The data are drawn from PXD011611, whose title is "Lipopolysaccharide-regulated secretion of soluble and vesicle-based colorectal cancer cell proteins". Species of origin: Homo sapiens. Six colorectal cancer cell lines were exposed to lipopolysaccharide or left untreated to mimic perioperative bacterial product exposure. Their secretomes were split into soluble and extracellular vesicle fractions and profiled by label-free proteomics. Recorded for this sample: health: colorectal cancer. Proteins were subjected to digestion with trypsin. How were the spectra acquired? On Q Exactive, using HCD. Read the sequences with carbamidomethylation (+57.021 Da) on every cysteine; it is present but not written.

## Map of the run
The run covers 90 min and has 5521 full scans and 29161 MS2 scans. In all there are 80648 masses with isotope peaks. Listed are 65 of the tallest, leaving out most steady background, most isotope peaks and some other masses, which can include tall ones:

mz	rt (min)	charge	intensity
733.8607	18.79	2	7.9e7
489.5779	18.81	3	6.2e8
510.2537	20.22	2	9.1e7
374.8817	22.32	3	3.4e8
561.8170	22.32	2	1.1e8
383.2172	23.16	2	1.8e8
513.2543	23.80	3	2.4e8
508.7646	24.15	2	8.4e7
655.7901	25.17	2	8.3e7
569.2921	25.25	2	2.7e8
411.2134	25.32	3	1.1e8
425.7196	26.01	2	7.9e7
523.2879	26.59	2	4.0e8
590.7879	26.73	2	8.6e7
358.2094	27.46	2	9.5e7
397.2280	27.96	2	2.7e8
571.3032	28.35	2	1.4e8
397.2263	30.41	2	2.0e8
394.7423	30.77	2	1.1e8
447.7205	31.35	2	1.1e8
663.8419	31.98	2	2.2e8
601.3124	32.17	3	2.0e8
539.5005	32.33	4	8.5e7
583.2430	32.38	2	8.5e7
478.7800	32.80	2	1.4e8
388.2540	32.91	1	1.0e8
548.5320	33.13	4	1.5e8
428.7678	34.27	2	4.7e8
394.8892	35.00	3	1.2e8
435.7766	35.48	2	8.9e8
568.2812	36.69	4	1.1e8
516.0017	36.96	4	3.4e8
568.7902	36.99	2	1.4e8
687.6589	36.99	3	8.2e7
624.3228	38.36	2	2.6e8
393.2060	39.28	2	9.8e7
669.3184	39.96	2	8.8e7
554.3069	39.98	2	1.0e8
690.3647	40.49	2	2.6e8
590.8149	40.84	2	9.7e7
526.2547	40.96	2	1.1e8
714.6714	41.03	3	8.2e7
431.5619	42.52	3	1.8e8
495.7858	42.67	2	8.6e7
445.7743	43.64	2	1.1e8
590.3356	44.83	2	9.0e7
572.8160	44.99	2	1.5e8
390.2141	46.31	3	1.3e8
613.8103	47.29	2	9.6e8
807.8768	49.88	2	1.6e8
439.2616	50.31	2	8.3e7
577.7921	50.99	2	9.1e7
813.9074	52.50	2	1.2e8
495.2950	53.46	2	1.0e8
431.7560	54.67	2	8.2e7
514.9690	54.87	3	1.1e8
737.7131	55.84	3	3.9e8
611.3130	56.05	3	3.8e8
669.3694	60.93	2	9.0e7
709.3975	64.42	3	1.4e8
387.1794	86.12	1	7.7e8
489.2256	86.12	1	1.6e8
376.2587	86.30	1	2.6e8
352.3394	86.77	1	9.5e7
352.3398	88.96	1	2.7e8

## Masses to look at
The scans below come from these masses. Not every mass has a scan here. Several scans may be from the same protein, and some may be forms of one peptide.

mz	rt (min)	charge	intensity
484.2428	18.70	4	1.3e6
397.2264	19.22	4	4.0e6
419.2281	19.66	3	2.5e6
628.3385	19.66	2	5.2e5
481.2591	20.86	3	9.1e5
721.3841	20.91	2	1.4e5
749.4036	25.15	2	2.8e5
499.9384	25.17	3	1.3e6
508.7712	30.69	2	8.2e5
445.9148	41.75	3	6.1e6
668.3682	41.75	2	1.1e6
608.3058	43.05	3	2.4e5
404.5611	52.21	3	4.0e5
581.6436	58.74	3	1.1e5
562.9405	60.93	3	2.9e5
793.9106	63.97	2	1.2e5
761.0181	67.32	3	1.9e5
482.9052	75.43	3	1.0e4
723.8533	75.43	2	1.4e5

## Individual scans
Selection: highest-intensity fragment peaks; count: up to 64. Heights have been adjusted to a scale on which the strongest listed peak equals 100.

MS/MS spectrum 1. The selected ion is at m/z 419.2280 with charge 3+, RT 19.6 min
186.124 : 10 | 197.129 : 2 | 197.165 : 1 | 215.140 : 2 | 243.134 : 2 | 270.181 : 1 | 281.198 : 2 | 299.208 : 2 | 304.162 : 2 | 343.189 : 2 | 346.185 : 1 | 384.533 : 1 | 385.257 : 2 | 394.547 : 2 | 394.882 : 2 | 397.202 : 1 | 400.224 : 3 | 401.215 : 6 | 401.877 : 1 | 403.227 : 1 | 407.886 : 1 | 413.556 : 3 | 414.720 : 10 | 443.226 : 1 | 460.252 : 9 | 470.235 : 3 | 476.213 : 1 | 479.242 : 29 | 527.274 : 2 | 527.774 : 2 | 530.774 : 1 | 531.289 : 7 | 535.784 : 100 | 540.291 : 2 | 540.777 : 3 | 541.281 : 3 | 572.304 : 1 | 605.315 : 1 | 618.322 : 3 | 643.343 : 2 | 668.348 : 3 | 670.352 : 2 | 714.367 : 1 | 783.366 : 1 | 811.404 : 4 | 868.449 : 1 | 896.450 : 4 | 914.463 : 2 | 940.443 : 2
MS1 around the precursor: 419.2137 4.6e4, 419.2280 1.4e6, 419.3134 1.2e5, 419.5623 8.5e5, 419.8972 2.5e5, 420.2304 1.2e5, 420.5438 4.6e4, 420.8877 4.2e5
Identified fragments: 304.162: y2 +ER | 401.215: y3 +P | 343.189: y5++ +QR | 414.720: y6++ +E(me) | 479.242: y7++ +E | 535.784: y8++ +L | 400.224: y9+++ +K | 186.124: b2 +GK | 299.208: b3 +L | 541.281: b9++ | 540.291: y4-NH3 | 668.348: y5-NH3 | 811.404: y6-NH3 | 940.443: y7-NH3 | 470.235: y7-H2O++ | 527.274: y8-NH3++ | 281.198: b3-H2O | 413.556: precursor-NH3+++ | 215.140: LE-CO internal | 243.134: LE internal | 527.774: y8-NH3++ 13C
Suggested sequence: GKLEE(me)QRPER
Probability: 0.90

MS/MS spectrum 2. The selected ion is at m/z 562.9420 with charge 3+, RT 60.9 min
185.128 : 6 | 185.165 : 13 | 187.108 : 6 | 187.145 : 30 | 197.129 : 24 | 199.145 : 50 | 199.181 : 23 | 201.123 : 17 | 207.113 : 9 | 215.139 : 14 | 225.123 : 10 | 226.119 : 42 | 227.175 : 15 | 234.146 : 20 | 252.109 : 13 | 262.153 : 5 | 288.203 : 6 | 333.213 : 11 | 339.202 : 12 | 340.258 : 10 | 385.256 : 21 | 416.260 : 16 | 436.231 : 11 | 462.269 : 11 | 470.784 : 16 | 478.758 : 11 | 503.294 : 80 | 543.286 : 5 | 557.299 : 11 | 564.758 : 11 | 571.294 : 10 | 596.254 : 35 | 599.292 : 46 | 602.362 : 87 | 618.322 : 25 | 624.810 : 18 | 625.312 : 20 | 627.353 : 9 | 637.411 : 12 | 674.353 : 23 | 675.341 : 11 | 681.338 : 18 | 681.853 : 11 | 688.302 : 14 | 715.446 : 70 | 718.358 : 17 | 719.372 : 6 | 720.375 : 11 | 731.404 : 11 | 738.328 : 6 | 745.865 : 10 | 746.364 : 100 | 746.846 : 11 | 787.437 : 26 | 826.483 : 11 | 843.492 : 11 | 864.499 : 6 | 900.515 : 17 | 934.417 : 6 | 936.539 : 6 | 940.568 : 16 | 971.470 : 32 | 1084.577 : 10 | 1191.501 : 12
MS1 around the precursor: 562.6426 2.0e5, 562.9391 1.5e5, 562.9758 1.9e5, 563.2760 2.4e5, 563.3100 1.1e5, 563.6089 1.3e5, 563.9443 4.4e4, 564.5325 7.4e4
Identified fragments: 234.146: y2 +SK | 333.213: y3 +V | 627.353: y5 +FF | 934.417: y7 +CM(ox) | 1191.501: y9 +PC | 596.254: y9++ | 688.302: y11++ +PS | 199.145: b2 +VV | 462.269: y4-H2O
Suggested sequence: VVIPSPCCM(ox)FFVSK
Probability: 0.90

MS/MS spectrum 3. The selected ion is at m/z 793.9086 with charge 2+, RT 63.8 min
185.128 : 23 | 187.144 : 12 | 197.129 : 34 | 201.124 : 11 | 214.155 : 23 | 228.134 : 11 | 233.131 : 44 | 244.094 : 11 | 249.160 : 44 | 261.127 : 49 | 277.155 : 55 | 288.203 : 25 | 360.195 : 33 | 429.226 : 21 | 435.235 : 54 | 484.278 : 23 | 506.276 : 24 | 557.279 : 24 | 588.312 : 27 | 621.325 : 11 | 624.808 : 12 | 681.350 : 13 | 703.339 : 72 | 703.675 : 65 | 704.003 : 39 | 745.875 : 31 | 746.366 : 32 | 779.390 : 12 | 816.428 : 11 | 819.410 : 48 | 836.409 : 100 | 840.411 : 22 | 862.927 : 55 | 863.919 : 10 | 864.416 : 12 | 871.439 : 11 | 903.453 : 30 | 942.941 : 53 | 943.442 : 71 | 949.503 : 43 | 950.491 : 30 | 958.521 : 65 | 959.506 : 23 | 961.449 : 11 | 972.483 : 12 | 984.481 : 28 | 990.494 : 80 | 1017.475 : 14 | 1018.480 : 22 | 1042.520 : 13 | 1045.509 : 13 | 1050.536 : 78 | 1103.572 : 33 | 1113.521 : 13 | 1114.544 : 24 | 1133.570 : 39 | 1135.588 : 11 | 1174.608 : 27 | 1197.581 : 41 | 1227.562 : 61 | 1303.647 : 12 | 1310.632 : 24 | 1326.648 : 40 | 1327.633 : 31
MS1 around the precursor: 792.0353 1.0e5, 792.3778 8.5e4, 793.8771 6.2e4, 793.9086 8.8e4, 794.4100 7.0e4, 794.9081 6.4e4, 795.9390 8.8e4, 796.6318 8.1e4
Identified fragments: 435.235: y3 +PYR | 506.276: y4 +A | 779.390: y6 +CL | 836.409: y7 +G | 949.503: y8 +L | 1050.536: y9 +T | 1197.581: y10 +M(ox) | 277.155: b2 +LY | 249.160: a2
Suggested sequence: LYIM(ox)TLGCLAPYR
Probability: 0.99

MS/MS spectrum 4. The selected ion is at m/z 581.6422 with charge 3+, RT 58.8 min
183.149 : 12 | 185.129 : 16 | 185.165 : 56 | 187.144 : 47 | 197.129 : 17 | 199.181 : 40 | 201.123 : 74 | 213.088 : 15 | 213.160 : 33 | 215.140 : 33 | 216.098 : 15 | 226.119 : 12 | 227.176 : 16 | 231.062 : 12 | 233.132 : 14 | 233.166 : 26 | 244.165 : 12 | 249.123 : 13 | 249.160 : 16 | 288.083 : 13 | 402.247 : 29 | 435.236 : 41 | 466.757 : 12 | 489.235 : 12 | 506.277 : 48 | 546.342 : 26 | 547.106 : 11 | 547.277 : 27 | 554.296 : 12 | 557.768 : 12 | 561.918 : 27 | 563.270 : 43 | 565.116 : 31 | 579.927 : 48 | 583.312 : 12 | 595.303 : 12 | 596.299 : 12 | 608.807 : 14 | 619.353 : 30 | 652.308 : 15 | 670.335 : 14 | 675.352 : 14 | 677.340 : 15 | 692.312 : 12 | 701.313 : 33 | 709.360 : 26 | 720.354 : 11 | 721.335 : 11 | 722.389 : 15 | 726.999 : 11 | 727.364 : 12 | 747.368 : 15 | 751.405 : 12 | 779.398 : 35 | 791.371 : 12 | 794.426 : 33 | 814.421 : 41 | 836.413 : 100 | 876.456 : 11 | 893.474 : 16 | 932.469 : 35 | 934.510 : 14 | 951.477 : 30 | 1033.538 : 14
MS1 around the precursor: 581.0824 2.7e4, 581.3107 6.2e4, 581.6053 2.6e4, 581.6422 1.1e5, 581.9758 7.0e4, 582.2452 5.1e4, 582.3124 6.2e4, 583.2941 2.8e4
Relative to scan 3, the neutral mass is about 156.10 Da heavier. Recurring here: scan 3's y3, y4, y6 and y7.
Identified fragments: 435.236: y3 +PYR | 506.277: y4 +A | 619.353: y5 +L | 779.398: y6 +C | 836.413: y7 +G | 546.342: b4 | 794.426: b6 +M(ox)T | 932.469: y8-NH3
Suggested sequence: RLYIM(ox)TLGCLAPYR
Probability: 0.99

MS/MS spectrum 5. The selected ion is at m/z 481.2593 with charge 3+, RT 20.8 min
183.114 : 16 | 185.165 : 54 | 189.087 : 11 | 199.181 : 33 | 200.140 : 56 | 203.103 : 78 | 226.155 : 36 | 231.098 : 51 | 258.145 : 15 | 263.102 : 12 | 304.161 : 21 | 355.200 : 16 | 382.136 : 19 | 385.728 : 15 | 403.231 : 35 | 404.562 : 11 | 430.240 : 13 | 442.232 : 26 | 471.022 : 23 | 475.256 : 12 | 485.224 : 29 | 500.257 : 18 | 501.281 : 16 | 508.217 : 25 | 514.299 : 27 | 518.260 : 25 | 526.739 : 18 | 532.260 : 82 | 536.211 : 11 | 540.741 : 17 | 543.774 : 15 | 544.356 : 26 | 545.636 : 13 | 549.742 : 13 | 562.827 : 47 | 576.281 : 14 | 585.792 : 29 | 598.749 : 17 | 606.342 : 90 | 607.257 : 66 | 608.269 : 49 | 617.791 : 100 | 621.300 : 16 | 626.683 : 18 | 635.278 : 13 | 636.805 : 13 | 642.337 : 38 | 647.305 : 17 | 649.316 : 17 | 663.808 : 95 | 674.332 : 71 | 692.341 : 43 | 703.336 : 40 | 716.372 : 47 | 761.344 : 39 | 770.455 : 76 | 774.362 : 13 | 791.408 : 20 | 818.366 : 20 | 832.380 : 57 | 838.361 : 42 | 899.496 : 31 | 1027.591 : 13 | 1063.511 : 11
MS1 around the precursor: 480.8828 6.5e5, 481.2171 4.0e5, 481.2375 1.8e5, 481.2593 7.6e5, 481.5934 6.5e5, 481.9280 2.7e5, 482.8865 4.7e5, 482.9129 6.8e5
Identified fragments: 544.356: y4 | 770.455: y6 +PE | 385.728: y6++ | 899.496: y7 +E | 1027.591: y8 +K | 514.299: y8++ | 562.827: y9++ +P | 606.342: y10++ +S | 404.562: y10+++ | 231.098: b2 +SE(me) | 200.140: y3-NH3++ | 203.103: a2 | 475.256: precursor-H2O+++ | 355.200: PKE internal | 442.232: SPKE internal
Suggested sequence: SE(me)SPKEPEQLRK
Probability: 0.90

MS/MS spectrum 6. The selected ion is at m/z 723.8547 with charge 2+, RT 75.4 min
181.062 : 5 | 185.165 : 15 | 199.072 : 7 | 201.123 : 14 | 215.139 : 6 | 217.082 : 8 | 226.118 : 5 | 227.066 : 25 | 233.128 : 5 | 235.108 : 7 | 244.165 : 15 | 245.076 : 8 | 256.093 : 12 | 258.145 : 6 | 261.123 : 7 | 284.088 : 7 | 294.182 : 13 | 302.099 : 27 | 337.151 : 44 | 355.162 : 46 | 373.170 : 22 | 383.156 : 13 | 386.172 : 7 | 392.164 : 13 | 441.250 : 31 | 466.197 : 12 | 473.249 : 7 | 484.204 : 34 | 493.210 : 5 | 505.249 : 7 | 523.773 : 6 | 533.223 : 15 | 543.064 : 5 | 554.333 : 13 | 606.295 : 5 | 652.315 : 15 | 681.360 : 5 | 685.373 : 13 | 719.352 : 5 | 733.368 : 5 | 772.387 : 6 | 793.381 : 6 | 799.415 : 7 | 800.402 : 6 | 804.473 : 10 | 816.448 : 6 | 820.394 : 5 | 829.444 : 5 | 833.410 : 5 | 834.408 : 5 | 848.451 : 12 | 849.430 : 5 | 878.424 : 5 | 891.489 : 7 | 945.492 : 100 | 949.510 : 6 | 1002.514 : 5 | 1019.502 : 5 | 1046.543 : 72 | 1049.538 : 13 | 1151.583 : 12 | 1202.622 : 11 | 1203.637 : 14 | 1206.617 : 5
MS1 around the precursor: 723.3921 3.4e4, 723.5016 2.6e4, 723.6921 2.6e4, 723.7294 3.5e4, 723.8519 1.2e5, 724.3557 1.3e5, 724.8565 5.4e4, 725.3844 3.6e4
Identified fragments: 294.182: y2 +FK | 441.250: y3 +F | 554.333: y4 +I | 685.373: y5 +M | 945.492: y7 +PY | 473.249: y7++ | 1046.543: y8 +T | 523.773: y8++ | 1202.622: y10 +GV | 245.076: b2 +ED | 302.099: b3 +G | 227.066: b2-H2O | 284.088: b3-H2O | 383.156: b4-H2O | 484.204: b5-H2O | 217.082: a2 | 201.123: VT internal | 233.128: PY-CO internal | 258.145: GVT internal | 261.123: PY internal | 373.170: DGVT internal | 392.164: PYM internal | 493.210: TPYM internal | 505.249: PYMI internal | 652.315: PYMIF internal
Suggested sequence: EDGVTPYMIFFK
Probability: 0.99

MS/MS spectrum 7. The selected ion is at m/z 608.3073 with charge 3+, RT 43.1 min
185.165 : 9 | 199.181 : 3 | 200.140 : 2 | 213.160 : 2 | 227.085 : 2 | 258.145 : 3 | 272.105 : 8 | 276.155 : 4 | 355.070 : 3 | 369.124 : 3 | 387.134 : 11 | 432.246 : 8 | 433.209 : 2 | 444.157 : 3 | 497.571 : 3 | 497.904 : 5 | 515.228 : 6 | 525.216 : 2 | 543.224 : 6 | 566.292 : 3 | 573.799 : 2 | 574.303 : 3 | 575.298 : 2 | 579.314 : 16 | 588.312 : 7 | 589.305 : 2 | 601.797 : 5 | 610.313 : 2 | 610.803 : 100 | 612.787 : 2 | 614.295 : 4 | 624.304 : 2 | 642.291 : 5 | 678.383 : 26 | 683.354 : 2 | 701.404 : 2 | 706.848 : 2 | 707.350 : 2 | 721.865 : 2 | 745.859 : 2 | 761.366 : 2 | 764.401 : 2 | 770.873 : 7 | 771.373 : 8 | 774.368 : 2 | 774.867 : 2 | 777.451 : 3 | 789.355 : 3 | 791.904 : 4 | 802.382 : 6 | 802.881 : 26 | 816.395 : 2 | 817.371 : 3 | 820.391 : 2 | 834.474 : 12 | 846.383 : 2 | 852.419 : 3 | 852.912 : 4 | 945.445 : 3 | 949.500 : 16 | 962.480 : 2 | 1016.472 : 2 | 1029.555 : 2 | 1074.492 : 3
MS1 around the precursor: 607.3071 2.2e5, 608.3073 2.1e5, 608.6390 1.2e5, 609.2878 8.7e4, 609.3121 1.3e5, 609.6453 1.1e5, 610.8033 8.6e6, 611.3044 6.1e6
Identified fragments: 588.312: y6 | 817.371: y9 +GGD | 945.445: y10 +Q | 764.401: b6 | 199.181: a2
Suggested sequence: IIKDFM(ox)IQGGDPTGTGR picked at isotope +1
Probability: 0.20
Alternative assignments: IIKDFM(ox)IQ(deam)GGDPTGTGR, 0.05

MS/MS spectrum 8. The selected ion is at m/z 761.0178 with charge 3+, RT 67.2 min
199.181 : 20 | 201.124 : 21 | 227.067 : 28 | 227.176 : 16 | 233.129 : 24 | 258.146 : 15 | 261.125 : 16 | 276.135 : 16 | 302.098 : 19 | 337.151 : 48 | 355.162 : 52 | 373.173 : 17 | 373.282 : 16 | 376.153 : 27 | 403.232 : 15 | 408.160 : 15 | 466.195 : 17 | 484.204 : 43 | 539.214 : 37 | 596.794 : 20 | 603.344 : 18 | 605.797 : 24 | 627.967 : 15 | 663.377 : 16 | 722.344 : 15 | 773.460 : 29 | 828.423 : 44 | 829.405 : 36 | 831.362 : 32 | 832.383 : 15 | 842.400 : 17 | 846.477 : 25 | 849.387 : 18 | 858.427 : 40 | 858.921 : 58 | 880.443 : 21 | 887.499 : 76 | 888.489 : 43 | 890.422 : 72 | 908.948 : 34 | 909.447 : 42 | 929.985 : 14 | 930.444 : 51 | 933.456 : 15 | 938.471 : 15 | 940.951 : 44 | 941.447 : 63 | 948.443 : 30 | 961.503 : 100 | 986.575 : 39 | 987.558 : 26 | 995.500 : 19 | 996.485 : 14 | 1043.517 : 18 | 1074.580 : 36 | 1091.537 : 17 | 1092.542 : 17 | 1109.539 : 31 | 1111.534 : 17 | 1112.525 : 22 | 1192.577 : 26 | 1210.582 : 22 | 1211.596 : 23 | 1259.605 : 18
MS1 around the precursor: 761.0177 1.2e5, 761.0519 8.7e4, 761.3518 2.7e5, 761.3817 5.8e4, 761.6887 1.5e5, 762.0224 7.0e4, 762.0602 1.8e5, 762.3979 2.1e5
Relative to scan 6, the neutral mass is about 834.34 Da heavier. Recurring here: scan 6's b3. Moved by the same mass, divided by the ion's charge: that scan's y7++ to 890.422 (y14++ here), y8++ to 940.951 (y15++ here).
Identified fragments: 722.344: y6 | 1112.525: y9 +FKD | 1259.605: y10 +F | 890.422: y14++ | 940.951: y15++ +T | 302.098: b3 +EDG | 258.146: y2-H2O | 948.443: y8-NH3 | 858.427: y14-CH4SO++ | 908.948: y15-CH4SO++ | 227.067: b2-H2O | 484.204: b5-H2O | 858.921: y14-CH4SO++ 13C | 909.447: y15-CH4SO++ 13C | 941.447: y15++ 13C
Suggested sequence: EDGVTPYM(ox)IFFKDGLEM(ox)EK
Probability: 0.90

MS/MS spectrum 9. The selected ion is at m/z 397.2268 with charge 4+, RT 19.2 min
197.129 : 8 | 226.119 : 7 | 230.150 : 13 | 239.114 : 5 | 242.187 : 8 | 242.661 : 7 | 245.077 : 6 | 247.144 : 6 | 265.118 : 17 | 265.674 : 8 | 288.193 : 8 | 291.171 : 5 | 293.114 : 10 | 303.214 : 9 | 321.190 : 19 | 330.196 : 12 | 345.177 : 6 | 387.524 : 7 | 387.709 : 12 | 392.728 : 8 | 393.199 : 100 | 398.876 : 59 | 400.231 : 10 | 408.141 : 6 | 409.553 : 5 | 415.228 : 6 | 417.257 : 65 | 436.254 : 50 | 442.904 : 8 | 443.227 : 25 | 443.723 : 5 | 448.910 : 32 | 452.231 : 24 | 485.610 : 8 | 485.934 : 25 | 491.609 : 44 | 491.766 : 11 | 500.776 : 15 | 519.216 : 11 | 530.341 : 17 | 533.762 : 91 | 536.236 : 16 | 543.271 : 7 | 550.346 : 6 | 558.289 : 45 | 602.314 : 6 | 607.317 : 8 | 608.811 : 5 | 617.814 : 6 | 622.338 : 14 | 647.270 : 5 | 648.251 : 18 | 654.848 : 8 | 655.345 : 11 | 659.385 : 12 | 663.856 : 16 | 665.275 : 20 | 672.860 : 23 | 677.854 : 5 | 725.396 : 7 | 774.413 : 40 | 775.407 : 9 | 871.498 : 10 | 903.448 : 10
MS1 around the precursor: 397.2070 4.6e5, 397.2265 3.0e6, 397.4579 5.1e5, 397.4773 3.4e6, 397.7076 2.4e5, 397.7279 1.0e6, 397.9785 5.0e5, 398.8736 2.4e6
Identified fragments: no assignments
Suggested sequence: none found

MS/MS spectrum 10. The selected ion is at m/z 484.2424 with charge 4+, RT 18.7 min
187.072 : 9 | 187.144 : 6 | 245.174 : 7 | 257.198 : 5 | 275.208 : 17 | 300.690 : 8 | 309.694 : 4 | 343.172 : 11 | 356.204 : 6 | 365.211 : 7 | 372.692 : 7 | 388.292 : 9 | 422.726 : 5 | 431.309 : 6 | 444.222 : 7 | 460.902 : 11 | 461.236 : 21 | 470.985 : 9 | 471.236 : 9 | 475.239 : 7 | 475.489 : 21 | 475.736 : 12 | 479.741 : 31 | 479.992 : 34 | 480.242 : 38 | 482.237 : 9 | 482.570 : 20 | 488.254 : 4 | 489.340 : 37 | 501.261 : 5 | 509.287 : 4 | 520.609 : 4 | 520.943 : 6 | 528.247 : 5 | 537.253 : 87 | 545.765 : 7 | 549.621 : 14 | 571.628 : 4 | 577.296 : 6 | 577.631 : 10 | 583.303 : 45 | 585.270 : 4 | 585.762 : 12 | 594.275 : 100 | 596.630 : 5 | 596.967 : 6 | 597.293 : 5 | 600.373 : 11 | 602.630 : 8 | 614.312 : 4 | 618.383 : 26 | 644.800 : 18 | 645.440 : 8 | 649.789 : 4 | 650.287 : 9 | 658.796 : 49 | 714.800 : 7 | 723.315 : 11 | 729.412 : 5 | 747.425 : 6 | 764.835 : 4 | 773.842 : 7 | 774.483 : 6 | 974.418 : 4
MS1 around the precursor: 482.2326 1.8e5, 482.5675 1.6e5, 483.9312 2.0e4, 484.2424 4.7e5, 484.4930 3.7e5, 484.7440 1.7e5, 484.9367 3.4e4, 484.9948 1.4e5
Identified fragments: no assignments
Suggested sequence: not identified

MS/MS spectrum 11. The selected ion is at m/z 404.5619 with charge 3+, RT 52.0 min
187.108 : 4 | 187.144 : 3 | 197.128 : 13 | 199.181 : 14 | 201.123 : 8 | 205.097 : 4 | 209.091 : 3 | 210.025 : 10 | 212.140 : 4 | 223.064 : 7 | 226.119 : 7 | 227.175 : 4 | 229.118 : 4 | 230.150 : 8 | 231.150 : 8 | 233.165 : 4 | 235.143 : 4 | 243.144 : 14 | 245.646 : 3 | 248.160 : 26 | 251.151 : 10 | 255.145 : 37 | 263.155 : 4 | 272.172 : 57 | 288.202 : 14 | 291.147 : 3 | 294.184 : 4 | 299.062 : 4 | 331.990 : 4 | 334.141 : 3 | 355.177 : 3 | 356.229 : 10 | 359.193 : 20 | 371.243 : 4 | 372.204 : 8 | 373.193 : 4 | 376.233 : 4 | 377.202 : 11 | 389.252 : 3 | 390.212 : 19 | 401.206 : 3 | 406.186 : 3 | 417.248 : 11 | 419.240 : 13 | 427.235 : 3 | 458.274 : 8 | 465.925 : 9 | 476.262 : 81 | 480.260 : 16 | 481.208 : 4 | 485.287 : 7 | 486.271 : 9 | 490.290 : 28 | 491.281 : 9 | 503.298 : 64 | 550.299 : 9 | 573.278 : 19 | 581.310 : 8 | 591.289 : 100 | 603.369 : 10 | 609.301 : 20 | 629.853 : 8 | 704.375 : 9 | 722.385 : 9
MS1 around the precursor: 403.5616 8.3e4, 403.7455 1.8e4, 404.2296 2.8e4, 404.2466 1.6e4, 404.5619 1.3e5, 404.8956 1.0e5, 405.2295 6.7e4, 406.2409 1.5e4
Identified fragments: 248.160: y2 +TK | 377.202: y3 +E | 490.290: y4 +I | 245.646: y4++ | 603.369: y5 +I | 480.260: b4 | 609.301: b5 +E | 722.385: b6 +I | 230.150: y2-H2O | 359.193: y3-H2O | 591.289: b5-H2O | 704.375: b6-H2O | 581.310: a5 | 334.141: GFE internal | 481.208: FGFE internal
Suggested sequence: KFGFEIIETK
Probability: 0.99

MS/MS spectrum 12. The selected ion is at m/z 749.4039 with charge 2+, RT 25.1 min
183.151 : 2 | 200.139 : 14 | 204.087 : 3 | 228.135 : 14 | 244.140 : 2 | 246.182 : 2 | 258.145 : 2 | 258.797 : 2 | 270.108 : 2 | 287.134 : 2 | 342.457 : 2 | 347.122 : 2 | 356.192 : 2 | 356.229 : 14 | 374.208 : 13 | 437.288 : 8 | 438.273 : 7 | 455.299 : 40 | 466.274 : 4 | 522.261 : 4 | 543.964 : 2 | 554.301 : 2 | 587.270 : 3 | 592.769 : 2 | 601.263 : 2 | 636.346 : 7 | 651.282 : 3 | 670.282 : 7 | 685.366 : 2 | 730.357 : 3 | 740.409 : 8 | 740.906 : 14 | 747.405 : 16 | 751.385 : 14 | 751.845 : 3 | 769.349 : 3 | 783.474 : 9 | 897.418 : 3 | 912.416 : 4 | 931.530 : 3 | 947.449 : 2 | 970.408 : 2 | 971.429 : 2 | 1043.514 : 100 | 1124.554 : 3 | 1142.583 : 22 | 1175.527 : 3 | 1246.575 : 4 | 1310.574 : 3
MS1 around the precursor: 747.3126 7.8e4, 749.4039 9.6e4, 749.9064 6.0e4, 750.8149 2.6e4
Identified fragments: 1043.514: y10 | 522.261: y10++ | 1142.583: y11 +V | 228.135: b2 +NL | 356.229: b3 +K | 455.299: b4 +V | 258.145: y2-NH3 | 437.288: b4-H2O | 438.273: b4-NH3 | 200.139: a2
Suggested sequence: NLKVPSGQNADVQK
Probability: 0.90

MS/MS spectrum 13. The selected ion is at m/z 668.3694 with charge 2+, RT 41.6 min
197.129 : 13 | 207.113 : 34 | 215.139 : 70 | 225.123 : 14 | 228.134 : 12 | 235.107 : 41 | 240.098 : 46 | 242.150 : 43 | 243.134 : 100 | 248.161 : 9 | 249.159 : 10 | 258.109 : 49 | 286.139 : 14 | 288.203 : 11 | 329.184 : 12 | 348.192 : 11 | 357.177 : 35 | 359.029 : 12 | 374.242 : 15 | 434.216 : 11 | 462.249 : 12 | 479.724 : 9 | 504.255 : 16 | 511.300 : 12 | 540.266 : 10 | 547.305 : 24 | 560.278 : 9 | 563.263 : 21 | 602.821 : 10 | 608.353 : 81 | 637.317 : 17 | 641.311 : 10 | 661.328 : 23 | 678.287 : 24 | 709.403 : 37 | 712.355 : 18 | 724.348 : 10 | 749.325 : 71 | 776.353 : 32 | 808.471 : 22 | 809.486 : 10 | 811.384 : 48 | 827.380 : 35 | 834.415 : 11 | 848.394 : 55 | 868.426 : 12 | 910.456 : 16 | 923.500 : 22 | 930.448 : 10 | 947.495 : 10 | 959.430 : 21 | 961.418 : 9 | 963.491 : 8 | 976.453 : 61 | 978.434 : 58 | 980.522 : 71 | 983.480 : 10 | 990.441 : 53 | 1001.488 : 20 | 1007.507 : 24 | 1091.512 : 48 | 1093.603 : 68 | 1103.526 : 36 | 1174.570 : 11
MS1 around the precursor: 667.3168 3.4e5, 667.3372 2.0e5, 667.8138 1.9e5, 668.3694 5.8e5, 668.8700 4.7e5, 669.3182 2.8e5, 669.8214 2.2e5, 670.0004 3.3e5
Identified fragments: 374.242: y3 +NIK | 511.300: y4 +H | 608.353: y5 +P | 709.403: y6 +T | 808.471: y7 +V | 923.500: y8 +D | 462.249: y8++ | 980.522: y9 +G | 1093.603: y10 +L | 547.305: y10++ | 243.134: b2 +IE | 963.491: y9-NH3 | 602.821: y11-H2O++ | 225.123: b2-H2O | 215.139: a2 | 286.139: LGD internal
Suggested sequence: IELGDVTPHNIK
Probability: 0.99

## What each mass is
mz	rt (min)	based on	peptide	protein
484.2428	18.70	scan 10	unknown	-
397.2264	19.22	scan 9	unknown	-
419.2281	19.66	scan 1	GKLEE(me)QRPER	TPT1
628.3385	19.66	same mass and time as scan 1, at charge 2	GKLEE(me)QRPER	TPT1
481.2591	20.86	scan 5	SE(me)SPKEPEQLRK	HNRNPA1 (or a close relative)
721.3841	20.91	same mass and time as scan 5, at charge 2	SE(me)SPKEPEQLRK	HNRNPA1 (or a close relative)
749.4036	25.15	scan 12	NLKVPSGQNADVQK	NAA50
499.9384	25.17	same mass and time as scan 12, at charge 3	NLKVPSGQNADVQK	NAA50
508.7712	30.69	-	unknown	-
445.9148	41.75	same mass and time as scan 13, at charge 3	IELGDVTPHNIK	NAA50
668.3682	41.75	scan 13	IELGDVTPHNIK	NAA50
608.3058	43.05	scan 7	IIKDFM(ox)IQGGDPTGTGR picked at isotope +1 (only a guess)	PPIL1, if the peptide is right
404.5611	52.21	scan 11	KFGFEIIETK	NAA50
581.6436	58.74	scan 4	RLYIM(ox)TLGCLAPYR	NAA50
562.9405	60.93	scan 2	VVIPSPCCM(ox)FFVSK	CCL24
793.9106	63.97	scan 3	LYIM(ox)TLGCLAPYR	NAA50
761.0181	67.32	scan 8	EDGVTPYM(ox)IFFKDGLEM(ox)EK	TPT1
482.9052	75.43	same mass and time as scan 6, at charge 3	EDGVTPYMIFFK	TPT1
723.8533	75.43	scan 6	EDGVTPYMIFFK	TPT1

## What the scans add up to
- Scans 1, 6 and 8: 3 peptides of Translationally-controlled tumor protein (TPT1, P13693). These scans cover residues 101-110 and 153-171 of its 172 residues.
- Scans 3, 4, 11, 12 and 13: 5 peptides of N-alpha-acetyltransferase 50 (NAA50, Q9GZZ1). These scans cover residues 6-17, 71-84, 126-135 and 153-166 of its 169 residues.